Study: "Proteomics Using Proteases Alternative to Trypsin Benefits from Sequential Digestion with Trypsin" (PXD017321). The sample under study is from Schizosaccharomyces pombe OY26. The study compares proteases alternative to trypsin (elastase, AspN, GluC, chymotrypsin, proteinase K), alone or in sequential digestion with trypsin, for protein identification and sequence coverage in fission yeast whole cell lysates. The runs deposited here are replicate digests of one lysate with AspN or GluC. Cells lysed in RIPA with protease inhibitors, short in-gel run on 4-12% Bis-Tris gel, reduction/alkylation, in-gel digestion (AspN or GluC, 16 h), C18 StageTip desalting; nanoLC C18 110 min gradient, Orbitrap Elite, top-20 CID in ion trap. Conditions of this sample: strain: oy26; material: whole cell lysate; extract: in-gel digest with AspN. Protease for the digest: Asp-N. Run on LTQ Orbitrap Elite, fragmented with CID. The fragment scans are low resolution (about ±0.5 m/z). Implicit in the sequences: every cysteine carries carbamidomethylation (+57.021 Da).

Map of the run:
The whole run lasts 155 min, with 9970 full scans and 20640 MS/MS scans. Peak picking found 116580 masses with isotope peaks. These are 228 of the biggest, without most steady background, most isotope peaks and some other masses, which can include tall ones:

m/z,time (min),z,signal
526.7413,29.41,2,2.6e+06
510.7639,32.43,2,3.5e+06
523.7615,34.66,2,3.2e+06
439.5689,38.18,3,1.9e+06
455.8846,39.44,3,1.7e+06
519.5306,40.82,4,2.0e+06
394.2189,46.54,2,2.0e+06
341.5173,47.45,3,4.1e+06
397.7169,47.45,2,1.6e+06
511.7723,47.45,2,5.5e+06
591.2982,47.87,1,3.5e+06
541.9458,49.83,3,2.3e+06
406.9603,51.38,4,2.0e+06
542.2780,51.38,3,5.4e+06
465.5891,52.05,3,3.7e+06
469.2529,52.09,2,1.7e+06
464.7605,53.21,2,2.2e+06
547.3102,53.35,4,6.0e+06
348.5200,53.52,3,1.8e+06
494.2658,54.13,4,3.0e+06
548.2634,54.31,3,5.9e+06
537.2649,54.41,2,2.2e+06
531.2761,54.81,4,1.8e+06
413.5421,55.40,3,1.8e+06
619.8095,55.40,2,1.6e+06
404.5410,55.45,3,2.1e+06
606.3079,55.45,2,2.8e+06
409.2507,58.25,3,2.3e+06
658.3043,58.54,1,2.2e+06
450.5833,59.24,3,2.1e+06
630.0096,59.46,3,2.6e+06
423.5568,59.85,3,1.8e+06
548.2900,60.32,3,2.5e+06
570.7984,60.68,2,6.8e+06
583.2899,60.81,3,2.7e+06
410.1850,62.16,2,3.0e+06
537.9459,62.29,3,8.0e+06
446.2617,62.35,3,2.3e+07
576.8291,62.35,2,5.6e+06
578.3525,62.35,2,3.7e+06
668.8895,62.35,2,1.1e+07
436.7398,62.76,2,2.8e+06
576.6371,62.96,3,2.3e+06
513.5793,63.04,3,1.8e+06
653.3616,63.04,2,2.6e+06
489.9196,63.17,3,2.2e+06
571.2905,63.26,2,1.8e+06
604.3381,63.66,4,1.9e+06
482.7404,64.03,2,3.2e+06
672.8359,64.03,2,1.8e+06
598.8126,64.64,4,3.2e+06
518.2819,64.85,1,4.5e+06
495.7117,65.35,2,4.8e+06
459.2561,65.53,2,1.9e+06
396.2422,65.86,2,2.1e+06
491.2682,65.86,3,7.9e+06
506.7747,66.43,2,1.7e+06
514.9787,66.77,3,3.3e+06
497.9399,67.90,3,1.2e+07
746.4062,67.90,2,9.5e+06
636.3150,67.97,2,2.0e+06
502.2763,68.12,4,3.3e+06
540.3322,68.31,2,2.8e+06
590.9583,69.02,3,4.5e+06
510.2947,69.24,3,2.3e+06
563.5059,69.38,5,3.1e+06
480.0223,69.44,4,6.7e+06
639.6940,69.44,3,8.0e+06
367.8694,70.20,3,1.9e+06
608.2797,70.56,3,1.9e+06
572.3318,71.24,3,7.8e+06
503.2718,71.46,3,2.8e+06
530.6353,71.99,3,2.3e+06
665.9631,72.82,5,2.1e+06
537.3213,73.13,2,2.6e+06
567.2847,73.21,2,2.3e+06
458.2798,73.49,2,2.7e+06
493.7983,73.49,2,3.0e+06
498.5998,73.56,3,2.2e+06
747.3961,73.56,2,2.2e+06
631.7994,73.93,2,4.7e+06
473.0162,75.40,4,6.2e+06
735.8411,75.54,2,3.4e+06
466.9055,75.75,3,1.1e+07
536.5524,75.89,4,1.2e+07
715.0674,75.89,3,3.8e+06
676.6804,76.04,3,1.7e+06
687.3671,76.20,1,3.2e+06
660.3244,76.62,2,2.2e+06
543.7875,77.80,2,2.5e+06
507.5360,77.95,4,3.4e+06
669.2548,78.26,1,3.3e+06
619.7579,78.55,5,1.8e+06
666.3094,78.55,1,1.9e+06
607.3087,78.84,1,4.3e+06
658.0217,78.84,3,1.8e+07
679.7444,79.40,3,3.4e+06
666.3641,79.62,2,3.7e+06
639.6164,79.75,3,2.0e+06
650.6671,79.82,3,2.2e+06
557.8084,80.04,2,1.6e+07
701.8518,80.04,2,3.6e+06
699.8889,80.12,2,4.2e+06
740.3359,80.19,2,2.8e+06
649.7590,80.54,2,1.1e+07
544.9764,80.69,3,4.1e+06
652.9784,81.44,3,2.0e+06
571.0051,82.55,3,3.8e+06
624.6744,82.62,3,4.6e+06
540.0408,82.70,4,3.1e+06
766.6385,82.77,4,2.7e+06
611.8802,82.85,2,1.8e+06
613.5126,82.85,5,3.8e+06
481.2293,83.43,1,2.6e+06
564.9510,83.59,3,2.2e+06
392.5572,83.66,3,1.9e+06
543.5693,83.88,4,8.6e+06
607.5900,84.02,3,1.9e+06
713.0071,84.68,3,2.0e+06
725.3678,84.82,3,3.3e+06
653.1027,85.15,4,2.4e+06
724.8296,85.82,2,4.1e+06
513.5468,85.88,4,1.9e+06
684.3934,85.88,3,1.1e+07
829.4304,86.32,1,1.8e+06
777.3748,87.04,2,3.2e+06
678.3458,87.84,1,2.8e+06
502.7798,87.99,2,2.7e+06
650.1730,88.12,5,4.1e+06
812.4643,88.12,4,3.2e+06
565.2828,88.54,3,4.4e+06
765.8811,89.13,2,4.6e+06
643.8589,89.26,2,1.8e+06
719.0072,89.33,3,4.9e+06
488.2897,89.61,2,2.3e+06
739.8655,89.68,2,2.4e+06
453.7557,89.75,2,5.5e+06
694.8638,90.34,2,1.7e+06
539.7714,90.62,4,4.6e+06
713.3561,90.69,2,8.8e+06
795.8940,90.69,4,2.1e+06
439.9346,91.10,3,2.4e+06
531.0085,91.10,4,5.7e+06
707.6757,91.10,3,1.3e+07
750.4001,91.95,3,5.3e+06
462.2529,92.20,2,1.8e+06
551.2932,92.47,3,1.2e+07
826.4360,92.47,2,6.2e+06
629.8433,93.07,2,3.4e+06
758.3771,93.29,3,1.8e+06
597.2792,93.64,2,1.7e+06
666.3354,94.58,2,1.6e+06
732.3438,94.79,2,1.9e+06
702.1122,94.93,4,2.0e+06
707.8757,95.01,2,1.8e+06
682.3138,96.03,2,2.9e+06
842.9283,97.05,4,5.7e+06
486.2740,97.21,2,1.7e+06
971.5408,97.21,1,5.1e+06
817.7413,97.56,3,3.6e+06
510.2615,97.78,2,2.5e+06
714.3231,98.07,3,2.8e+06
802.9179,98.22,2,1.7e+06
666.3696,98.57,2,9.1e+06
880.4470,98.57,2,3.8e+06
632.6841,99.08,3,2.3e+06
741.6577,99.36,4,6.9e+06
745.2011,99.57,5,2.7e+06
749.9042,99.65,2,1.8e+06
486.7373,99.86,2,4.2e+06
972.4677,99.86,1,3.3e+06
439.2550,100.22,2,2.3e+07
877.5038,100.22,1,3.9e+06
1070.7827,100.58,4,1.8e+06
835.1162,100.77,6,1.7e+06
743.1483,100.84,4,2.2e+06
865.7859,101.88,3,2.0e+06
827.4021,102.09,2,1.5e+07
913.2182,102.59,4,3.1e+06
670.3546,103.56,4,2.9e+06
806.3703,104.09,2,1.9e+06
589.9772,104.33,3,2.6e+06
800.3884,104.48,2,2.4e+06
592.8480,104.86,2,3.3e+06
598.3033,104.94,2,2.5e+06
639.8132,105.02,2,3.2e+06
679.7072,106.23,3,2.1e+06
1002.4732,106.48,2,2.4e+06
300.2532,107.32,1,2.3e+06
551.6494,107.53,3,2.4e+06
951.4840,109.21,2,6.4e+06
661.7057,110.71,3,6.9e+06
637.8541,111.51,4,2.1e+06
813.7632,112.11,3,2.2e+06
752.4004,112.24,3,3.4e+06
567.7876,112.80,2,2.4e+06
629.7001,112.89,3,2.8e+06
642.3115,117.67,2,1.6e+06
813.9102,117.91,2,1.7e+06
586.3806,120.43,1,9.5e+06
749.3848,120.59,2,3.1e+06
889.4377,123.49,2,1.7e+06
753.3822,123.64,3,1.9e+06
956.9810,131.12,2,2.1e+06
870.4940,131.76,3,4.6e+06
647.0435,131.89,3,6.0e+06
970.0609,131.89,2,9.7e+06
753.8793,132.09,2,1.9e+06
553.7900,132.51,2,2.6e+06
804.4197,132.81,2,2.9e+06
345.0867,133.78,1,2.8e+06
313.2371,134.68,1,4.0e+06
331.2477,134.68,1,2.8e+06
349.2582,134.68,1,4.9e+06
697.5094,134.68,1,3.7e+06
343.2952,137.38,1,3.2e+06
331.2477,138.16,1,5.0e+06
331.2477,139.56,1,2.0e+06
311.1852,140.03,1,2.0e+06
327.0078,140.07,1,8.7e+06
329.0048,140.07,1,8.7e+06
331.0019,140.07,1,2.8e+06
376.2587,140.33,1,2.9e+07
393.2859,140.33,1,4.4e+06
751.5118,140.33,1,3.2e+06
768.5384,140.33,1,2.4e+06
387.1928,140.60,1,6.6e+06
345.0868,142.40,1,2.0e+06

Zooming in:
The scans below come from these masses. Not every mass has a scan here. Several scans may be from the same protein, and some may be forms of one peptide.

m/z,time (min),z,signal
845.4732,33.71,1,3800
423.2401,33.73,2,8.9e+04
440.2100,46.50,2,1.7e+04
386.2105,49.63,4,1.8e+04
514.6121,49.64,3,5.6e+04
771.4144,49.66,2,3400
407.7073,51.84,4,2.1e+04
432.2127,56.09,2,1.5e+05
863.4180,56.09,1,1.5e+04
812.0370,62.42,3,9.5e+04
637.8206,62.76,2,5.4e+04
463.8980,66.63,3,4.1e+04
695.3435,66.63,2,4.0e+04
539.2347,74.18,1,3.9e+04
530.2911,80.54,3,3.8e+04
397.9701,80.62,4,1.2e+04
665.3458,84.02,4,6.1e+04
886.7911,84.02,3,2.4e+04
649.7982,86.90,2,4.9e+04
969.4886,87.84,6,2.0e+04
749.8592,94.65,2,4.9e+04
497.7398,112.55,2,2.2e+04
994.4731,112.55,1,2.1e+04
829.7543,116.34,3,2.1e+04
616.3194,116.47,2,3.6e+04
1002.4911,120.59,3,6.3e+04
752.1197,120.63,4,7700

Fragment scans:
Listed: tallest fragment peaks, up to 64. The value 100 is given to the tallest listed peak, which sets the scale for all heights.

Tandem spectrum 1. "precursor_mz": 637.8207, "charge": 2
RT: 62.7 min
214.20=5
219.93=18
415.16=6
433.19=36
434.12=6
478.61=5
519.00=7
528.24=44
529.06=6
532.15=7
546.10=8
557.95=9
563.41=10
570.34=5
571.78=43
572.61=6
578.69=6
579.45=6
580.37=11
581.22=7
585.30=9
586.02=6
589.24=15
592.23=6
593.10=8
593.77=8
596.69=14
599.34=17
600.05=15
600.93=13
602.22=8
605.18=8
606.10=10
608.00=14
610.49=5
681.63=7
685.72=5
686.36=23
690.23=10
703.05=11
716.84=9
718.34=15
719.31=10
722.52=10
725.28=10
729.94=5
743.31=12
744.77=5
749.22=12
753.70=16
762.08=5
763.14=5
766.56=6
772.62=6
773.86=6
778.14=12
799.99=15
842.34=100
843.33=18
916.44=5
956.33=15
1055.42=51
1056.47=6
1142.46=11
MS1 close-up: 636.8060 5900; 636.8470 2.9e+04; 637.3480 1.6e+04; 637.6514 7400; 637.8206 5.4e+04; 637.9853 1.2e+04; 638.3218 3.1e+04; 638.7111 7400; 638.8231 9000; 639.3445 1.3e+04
Interpreted peaks:
mz,ion
842.34,b8
1055.42,b10
528.24,b10 2+
571.78,b11 2+
433.19,y4
686.36,b6
843.33,b8 13C
219.93,y2
956.33,b9
589.24,y6
743.31,b7
1142.46,b11
690.23,y7
725.28,b7-H2O
585.30,b5
532.15,y5
434.12,y4 13C
415.16,y4-H2O
Proposed sequence: [Acetyl]-ASVRETGVNVSN, 0.99

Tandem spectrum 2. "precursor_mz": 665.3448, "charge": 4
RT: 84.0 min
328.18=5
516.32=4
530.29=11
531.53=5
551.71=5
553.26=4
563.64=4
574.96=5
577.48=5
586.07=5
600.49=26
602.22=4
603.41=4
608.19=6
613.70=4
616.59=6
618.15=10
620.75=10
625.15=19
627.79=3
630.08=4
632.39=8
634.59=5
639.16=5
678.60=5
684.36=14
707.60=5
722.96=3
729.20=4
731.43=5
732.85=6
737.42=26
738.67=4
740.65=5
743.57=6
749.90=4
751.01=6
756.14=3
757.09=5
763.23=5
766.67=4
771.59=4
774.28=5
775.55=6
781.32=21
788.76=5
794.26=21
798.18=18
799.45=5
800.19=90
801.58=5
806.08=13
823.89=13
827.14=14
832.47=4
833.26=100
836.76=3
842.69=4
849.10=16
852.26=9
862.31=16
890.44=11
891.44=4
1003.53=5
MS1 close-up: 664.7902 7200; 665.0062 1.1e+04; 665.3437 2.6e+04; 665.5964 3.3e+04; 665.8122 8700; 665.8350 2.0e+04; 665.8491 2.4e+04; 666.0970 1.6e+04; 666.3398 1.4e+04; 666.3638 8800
Interpreted peaks:
mz,ion
833.26,b22 3+
800.19,b21 3+
737.42,b19 3+
Proposed sequence: DLRNKELSITKPLTPDNICMGVGS, 0.90

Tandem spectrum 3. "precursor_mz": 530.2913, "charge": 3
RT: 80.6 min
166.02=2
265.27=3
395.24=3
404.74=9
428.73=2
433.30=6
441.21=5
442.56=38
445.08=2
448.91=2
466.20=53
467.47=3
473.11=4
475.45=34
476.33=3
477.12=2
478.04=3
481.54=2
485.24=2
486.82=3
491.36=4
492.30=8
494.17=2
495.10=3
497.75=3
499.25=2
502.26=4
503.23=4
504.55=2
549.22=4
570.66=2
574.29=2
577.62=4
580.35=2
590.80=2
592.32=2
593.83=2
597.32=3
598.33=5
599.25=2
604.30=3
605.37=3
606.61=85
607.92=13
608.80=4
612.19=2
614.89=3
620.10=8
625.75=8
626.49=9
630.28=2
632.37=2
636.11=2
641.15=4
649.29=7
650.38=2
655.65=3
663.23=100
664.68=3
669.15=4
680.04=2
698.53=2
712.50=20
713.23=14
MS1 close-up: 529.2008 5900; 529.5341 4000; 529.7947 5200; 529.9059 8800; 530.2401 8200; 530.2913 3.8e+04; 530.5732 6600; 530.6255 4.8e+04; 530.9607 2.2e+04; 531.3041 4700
Interpreted peaks:
mz,ion
663.23,b11 2+
606.61,b10 2+
442.56,b11 3+
475.45,b12 3+
712.50,b12 2+
404.74,b10 3+
492.30,y12 3+
265.27,y2
166.02,y1
Proposed sequence: DRIFISDRAHLVF, 0.90

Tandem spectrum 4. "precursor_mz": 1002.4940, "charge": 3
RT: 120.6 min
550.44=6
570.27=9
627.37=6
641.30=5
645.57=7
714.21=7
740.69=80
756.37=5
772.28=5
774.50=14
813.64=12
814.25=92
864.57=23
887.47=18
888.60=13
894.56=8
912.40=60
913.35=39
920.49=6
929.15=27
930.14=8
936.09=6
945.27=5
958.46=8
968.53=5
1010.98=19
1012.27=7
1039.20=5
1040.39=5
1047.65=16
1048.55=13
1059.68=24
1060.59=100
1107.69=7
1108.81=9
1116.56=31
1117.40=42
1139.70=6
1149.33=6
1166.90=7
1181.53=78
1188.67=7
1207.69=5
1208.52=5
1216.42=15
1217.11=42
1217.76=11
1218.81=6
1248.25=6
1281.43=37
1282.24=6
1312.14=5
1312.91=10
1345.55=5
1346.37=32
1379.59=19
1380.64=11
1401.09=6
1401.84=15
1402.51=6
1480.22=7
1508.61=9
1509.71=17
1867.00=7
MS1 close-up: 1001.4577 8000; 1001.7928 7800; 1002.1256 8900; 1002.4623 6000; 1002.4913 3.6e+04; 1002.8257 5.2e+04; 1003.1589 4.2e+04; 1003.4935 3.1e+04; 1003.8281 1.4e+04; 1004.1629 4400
Interpreted peaks:
mz,ion
814.25,y14 2+
740.69,y13 2+
1181.53,y20 2+
912.40,y8
1217.11,y21 2+
913.35,y8 13C
1281.43,y22 2+
1116.56,y19 2+
929.15,y16 2+
864.57,y15 2+
1010.98,y17 2+
1379.59,b12
887.47,b8
1047.65,b18 2+
774.50,b7
888.60,b8 13C
1380.64,b12 13C
1508.61,b13-H2O
570.27,y10 2+
958.46,a9 or y25-H2O 3+
894.56,y8-H2O
1107.69,y19-H2O 2+
714.21,y6
1867.00,b16
1401.09,b25 2+
1139.70,y10
627.37,b6-H2O
1402.51,y24 2+
756.37,b7-H2O
1207.69,y21-H2O 2+
968.53,b9-H2O
1345.55,y23 2+
Proposed sequence: DSLEEAEIVYETFPGWKVPTTGITHW, 0.99

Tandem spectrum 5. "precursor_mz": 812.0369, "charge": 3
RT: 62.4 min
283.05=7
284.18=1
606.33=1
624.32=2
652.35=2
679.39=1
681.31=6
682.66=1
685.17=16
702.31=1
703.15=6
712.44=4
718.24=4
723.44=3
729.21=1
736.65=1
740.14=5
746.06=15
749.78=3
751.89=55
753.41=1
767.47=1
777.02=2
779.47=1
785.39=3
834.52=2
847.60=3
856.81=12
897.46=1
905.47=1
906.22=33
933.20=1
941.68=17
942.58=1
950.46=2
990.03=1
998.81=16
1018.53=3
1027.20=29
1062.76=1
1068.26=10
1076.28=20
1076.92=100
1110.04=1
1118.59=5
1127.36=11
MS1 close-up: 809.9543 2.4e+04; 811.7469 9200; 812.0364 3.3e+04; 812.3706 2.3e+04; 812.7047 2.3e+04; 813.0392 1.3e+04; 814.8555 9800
Interpreted peaks:
mz,ion
1076.92,b21 2+
751.89,b22 3+
906.22,b17 2+
1027.20,b20 2+
941.68,b18 2+
998.81,b19 2+
685.17,b20 3+
856.81,b16 2+
1127.36,b22 2+
283.05,y2
1118.59,b10
718.24,b21 3+
847.60,b16-H2O 2+
723.44,y7
749.78,b14 2+
Proposed sequence: DVCARCQGGNNAGHTIVANGVTY, 0.99

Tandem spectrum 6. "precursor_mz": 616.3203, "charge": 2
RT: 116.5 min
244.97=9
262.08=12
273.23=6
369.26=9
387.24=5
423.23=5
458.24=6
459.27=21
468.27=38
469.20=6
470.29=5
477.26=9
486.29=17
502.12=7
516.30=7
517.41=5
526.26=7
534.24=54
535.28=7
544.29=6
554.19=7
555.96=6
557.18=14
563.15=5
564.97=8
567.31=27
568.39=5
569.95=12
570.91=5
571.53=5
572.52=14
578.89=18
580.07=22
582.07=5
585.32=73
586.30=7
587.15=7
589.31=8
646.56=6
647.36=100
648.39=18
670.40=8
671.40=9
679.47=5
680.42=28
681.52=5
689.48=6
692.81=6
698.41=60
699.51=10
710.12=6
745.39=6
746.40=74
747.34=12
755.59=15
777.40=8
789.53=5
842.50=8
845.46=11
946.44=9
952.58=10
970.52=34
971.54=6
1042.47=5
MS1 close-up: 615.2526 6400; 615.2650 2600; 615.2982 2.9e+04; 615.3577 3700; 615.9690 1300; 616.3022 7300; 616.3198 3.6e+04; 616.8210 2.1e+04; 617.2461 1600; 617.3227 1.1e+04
Interpreted peaks:
mz,ion
647.36,y6
746.40,y7
585.32,b6
698.41,b7
534.24,y5
468.27,b5-H2O
970.52,b10
680.42,b7-H2O
567.31,b6-H2O
459.27,y4-H2O
648.39,y6 13C
486.29,b5
747.34,y7 13C
262.08,y2
845.46,y8
699.51,b7 13C
952.58,b10-H2O
369.26,b4-H2O
946.44,y9
477.26,y4
842.50,b9
670.40,a7
516.30,y5-H2O
535.28,y5 13C
586.30,b6 13C
971.54,b10 13C
458.24,a5
1042.47,y10-NH3
568.39,b6-H2O 13C
681.52,b7-H2O 13C
387.24,b4
Proposed sequence: DGITVVLGSQWG, 0.99

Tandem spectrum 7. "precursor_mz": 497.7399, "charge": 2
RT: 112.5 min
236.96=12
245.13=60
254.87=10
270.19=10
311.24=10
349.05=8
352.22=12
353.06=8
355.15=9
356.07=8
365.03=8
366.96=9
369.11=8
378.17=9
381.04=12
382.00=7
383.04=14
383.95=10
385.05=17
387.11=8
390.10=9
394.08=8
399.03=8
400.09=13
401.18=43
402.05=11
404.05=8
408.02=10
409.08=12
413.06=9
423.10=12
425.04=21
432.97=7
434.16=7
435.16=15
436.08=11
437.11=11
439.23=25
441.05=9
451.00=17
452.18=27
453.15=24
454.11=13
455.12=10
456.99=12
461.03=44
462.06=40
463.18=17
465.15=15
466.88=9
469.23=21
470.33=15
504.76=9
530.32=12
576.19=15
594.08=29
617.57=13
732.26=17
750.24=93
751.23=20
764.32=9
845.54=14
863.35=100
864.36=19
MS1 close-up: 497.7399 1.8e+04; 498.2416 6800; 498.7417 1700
Interpreted peaks:
mz,ion
863.35,b8
750.24,b7
245.13,y2
401.18,y4
594.08,b5
751.23,b7 13C
864.36,b8 13C
732.26,b7-H2O
576.19,b5-H2O
465.15,b4
530.32,y5
402.05,y4 13C
378.17,b3
764.32,y7
Proposed sequence: DDFSEGVLL, 0.99

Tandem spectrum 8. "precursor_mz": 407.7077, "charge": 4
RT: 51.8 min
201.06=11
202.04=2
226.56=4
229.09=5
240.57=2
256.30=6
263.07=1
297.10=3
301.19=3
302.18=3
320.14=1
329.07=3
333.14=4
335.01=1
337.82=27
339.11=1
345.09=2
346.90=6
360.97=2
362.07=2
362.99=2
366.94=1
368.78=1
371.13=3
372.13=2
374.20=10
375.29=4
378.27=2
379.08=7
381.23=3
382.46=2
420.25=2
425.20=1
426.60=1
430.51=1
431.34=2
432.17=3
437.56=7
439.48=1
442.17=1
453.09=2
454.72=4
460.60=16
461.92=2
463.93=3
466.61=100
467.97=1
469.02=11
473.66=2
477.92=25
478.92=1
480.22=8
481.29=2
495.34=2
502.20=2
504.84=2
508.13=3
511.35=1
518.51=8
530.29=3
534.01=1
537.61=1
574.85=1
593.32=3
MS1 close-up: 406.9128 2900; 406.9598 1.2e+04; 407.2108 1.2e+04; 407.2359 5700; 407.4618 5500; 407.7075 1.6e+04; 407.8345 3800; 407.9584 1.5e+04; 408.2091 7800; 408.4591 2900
Interpreted peaks:
mz,ion
337.82,y5 2+ or b6-H2O 2+
477.92,b8 2+
469.02,y7 2+ or b8-H2O 2+
374.20,y3
518.51,y8 2+
480.22,b4
593.32,b5
481.29,b4 13C
Proposed sequence: DRAHLVFDYHQRA, 0.99

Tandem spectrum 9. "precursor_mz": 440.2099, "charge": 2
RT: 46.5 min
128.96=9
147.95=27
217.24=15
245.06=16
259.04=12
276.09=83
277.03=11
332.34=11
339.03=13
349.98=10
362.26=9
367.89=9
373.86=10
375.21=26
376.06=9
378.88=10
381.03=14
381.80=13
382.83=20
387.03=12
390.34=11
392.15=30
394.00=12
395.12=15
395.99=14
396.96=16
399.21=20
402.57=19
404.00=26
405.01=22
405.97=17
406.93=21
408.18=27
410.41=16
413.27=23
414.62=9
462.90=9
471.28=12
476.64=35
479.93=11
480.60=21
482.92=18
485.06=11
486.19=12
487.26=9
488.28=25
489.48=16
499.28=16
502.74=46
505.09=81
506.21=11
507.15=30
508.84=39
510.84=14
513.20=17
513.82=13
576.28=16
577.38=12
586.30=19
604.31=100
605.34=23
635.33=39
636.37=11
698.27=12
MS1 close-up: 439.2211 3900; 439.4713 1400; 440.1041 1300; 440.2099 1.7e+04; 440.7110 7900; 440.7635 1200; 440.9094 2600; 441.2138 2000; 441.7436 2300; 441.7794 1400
Interpreted peaks:
mz,ion
604.31,b5
276.09,y2
505.09,b4
635.33,y5
392.15,b3
147.95,y1
375.21,y3
488.28,y4
605.34,b5 13C
586.30,b5-H2O
245.06,b2
636.37,y5 13C
506.21,b4 13C
376.06,y3 13C
Proposed sequence: DEM[Oxidation]LVKE, 0.99

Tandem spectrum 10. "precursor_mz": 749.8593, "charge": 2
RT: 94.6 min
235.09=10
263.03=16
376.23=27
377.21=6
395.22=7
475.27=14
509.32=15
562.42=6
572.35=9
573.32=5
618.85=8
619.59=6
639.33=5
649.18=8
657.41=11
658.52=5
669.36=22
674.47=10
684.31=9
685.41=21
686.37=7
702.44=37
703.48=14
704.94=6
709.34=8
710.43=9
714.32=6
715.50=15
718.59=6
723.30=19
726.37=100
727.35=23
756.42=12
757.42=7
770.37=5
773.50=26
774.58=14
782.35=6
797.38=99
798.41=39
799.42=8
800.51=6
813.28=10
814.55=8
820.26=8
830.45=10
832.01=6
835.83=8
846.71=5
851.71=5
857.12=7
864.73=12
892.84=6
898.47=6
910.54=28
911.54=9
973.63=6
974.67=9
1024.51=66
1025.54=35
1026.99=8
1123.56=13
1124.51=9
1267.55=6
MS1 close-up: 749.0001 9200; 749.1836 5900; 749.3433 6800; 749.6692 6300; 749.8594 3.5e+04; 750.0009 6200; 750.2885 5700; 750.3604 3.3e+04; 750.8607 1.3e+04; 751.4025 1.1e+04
Interpreted peaks:
mz,ion
726.37,y6
797.38,y7
1024.51,y9
798.41,y7 13C
702.44,b6
1025.54,y9 13C
910.54,y8
376.23,b3
773.50,b7
727.35,y6 13C
669.36,y5
685.41,b6-NH3
263.03,b2
509.32,y4
475.27,b4
774.58,b7 13C
703.48,b6 13C
1123.56,y10
756.42,b7-NH3
830.45,b8
235.09,a2
674.47,a6
911.54,y8 13C
1124.51,y10 13C
572.35,b5-NH3
709.34,y6-NH3
618.85,y11 2+
757.42,b7-NH3 13C
686.37,b6-NH3 13C
395.22,y3
973.63,b9-NH3
562.42,y10 2+
1267.55,b11
Proposed sequence: DFLVNLAGCNYGR, 0.99

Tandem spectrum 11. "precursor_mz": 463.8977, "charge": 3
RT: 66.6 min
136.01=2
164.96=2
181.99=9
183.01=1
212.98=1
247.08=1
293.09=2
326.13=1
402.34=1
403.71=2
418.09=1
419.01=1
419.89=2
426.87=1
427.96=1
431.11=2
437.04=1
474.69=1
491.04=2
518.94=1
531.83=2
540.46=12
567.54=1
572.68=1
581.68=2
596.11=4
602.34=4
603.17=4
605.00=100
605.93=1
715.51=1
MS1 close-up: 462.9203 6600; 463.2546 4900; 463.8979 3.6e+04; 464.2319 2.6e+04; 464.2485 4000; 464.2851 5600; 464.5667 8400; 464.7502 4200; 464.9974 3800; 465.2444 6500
Interpreted peaks:
mz,ion
605.00,b10 2+
540.46,b9 2+
181.99,y1
431.11,b7 2+
403.71,b10 3+
Proposed sequence: DLQKRYGAFEY, 0.99

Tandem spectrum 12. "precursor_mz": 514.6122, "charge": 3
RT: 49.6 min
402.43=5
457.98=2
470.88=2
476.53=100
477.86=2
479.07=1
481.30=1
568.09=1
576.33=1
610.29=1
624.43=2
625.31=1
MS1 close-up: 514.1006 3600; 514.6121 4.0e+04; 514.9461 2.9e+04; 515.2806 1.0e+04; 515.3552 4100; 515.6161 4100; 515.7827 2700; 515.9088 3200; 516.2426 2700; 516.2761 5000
Interpreted peaks:
mz,ion
476.53,y11 3+
402.43,y6 2+
Proposed sequence: DPRQIEVKQRLC, 0.90

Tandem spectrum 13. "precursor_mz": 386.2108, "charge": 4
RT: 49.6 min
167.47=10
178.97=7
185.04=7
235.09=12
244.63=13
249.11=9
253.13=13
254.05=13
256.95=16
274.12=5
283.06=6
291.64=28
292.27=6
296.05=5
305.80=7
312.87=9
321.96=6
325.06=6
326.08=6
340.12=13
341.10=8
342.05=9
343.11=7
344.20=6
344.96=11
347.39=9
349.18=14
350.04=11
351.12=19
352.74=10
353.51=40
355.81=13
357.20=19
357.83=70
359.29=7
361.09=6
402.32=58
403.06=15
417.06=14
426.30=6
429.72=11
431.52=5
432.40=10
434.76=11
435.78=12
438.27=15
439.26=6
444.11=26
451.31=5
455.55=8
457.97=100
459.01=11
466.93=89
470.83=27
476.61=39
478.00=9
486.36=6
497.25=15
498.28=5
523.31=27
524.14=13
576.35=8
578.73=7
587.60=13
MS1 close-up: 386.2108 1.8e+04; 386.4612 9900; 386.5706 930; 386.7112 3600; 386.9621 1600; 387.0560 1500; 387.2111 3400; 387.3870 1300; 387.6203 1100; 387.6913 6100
Interpreted peaks:
mz,ion
466.93,y7 2+
402.32,y6 2+
476.61,y11 3+
523.31,y8 2+
497.25,b4
587.60,y9 2+
576.35,y4
178.97,y1
292.27,y2
498.28,b4 13C
274.12,y2-H2O
Proposed sequence: DPRQIEVKQRLC, 0.99

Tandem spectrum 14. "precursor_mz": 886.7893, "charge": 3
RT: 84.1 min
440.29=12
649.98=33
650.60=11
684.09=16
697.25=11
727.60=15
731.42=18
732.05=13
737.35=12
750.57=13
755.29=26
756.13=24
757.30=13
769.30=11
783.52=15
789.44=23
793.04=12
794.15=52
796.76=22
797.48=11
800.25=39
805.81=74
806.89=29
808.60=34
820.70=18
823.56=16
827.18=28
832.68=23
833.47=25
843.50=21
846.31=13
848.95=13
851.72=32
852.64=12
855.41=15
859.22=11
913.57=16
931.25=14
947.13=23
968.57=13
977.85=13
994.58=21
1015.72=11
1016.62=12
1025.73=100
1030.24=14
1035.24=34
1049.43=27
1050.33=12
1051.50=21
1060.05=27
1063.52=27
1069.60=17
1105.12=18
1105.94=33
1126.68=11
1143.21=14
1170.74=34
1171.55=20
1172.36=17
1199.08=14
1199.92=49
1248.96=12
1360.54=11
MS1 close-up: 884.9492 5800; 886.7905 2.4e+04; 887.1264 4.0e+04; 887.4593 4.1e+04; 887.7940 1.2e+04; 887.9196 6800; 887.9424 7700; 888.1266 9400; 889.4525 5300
Interpreted peaks:
mz,ion
805.81,b14 2+
1170.74,b10 or b20 2+
649.98,b11 2+
851.72,y16 2+ or b23 3+
1049.43,y10
755.29,b13 2+
1051.50,b9-H2O
1105.12,b19 2+
1069.60,b9
1199.08,b21 2+
968.57,b17 2+
1050.33,y10 13C
1248.96,b22 2+
1360.54,y13
Proposed sequence: DLRNKELSITKPLTPDNICMGVGS, 0.99

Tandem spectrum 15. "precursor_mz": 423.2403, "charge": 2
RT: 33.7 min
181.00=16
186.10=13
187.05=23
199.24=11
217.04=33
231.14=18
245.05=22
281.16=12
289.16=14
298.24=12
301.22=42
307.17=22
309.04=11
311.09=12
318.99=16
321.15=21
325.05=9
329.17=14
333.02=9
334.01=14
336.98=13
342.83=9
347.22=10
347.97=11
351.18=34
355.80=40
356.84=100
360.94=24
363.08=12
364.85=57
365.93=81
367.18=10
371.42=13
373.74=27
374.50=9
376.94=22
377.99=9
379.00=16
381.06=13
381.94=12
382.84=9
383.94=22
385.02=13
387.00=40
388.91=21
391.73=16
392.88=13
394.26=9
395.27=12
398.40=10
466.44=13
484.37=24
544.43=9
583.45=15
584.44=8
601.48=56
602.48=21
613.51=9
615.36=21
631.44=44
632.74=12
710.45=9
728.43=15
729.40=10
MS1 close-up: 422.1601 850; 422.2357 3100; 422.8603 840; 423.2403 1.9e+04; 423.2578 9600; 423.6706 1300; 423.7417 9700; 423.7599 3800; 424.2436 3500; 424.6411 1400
Interpreted peaks:
mz,ion
365.93,y7 2+
364.85,b7 2+
601.48,y6
301.22,y6 2+
217.04,a2
245.05,b2
602.48,y6 13C
615.36,b6
231.14,y2
728.43,b7
710.45,b7-H2O
544.43,y5
Proposed sequence: DEGKGKLV, 0.90

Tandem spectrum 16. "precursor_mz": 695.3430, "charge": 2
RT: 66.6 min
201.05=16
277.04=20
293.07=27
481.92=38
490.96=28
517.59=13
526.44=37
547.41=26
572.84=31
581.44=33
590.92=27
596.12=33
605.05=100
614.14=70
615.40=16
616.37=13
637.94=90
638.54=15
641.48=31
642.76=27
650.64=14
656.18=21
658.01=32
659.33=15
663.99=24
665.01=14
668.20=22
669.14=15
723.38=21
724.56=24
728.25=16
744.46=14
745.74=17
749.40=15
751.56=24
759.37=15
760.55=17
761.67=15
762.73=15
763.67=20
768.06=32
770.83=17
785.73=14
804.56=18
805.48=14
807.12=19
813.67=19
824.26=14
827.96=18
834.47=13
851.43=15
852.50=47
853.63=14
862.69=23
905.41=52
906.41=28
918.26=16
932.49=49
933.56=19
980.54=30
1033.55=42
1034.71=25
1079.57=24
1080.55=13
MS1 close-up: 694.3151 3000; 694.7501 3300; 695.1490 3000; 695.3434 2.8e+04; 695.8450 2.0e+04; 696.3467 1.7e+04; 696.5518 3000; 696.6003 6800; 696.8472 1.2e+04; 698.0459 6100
Interpreted peaks:
mz,ion
605.05,b10 2+
637.94,y10 2+
905.41,y7
932.49,b8
1033.55,y8
581.44,y9 2+
641.48,b5
906.41,y7 13C
293.07,y2-H2O
1034.71,y8 13C
1079.57,b9
933.56,b8 13C
804.56,b6
201.05,a2
749.40,y6
1080.55,b9 13C
Proposed sequence: DLQKRYGAFEY, 0.99

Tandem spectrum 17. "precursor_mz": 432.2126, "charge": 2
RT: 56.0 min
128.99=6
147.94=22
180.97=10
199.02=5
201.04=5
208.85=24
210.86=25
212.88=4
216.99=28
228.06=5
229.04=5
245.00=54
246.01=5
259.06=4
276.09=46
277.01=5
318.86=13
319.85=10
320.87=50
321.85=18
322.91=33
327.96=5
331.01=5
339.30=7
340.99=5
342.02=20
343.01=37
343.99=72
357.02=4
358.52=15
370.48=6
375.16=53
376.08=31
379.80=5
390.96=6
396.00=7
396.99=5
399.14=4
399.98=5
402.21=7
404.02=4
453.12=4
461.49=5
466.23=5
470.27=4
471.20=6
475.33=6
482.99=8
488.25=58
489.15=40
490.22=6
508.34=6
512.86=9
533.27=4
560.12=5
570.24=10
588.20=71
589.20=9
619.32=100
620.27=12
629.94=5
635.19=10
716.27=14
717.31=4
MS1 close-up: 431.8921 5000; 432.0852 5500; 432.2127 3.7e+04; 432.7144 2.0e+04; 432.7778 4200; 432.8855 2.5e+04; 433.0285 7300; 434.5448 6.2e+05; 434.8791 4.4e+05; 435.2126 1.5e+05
Against scan 9, the neutral mass is about 15.99 Da lighter. Shared peaks include scan 9's b2, y1, y2, y3 and y4. Shifted by that mass: scan 9's b5 to 588.20, y5 to 619.32.
Interpreted peaks:
mz,ion
619.32,y5
588.20,b5
488.25,y4
245.00,b2
375.16,y3
276.09,y2
216.99,a2
147.94,y1
716.27,b6
620.27,y5 13C
570.24,b5-H2O
589.20,b5 13C
470.27,y4-H2O
717.31,b6 13C
259.06,y2-NH3
Proposed sequence: DEMLVKE, 0.99

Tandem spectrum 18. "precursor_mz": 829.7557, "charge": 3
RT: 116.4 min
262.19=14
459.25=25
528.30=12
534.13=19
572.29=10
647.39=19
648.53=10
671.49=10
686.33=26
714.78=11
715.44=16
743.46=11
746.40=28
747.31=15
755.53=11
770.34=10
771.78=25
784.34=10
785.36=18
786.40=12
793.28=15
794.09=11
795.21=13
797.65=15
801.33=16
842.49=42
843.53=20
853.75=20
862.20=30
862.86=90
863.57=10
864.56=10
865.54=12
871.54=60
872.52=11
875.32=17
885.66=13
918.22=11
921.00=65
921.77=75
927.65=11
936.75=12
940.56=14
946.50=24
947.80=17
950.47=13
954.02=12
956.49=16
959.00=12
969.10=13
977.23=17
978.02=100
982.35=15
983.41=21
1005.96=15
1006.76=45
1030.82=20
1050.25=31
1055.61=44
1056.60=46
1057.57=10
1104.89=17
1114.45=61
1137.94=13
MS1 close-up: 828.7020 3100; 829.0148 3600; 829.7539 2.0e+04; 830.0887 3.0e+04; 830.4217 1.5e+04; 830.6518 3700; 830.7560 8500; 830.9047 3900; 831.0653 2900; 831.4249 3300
Against scan 1, the neutral mass is about 1212.62 Da heavier. Recurring here: that scan's b7, b8, b9, b10 and b10 2+.
Interpreted peaks:
mz,ion
921.00,b18 2+
871.54,b17 2+
1055.61,b10
842.49,b8
746.40,y7
686.33,b6 or b13 2+
459.25,y4-H2O
946.50,y9
843.53,b8 13C
534.13,y5
647.39,y6
956.49,b9
1005.96,b20 2+
747.31,y7 13C
262.19,y2
528.30,b10 2+
714.78,b14 2+
743.46,b7
648.53,y6 13C
Proposed sequence: [Acetyl]-ASVRETGVNVSNDGITVVLGSQWG, 0.99

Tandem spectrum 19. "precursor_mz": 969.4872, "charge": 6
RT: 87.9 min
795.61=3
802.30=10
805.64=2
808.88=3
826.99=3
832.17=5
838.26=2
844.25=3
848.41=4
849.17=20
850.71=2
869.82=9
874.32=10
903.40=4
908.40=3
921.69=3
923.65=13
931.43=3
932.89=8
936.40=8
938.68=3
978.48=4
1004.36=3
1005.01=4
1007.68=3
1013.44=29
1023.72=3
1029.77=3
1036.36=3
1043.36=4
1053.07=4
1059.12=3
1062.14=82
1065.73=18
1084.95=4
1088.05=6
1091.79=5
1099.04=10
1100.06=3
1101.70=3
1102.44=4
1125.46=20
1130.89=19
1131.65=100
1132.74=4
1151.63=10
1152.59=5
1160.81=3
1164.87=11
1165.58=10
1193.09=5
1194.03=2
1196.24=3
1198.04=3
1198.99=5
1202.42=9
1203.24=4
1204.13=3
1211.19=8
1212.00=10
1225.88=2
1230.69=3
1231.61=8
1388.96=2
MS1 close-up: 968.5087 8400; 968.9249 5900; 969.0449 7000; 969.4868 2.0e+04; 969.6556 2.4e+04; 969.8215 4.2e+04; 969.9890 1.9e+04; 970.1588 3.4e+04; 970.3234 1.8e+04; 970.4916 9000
Interpreted peaks: none
Proposed sequence: no peptide assigned

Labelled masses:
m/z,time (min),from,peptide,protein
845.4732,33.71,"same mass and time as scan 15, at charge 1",DEGKGKLV,ade2
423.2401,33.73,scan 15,DEGKGKLV,ade2
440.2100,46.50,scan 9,DEM[Oxidation]LVKE,ade2
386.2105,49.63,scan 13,DPRQIEVKQRLC,his3
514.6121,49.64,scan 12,DPRQIEVKQRLC,his3
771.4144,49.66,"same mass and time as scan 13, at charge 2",DPRQIEVKQRLC,his3
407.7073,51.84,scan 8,DRAHLVFDYHQRA,ade2
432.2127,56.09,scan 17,DEMLVKE,ade2
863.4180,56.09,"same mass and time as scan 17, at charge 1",DEMLVKE,ade2
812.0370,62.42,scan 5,DVCARCQGGNNAGHTIVANGVTY,ade2
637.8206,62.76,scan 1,[Acetyl]-ASVRETGVNVSN,ade2
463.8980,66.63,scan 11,DLQKRYGAFEY,ade2
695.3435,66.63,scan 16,DLQKRYGAFEY,ade2
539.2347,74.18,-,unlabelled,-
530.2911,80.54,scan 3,DRIFISDRAHLVF,ade2
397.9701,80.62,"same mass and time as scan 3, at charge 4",DRIFISDRAHLVF,ade2
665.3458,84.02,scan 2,DLRNKELSITKPLTPDNICMGVGS,his3
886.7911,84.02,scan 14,DLRNKELSITKPLTPDNICMGVGS,his3
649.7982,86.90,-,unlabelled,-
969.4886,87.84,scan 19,unlabelled,-
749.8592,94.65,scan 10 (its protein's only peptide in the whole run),DFLVNLAGCNYGR,SPAC637.06 (rests on one peptide)
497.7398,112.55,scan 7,DDFSEGVLL,his3
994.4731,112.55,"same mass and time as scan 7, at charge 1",DDFSEGVLL,his3
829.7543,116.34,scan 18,[Acetyl]-ASVRETGVNVSNDGITVVLGSQWG,ade2
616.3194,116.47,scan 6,DGITVVLGSQWG,ade2
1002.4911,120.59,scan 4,DSLEEAEIVYETFPGWKVPTTGITHW,ade2
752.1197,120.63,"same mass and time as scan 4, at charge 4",DSLEEAEIVYETFPGWKVPTTGITHW,ade2

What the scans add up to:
- Scans 1, 3, 4, 5, 6, 8, 9, 11, 15, 16, 17 and 18: 10 peptides of Adenylosuccinate synthetase (ade2, Q02787). These scans cover residues 2-33, 41-63, 108-126, 180-190, 371-396 and 428-434 of its 434 residues.
- Scans 2, 7, 12, 13 and 14: 3 peptides of Histidinol-phosphate aminotransferase (his3, P36605). These scans cover residues 23-31 and 54-89 of its 384 residues.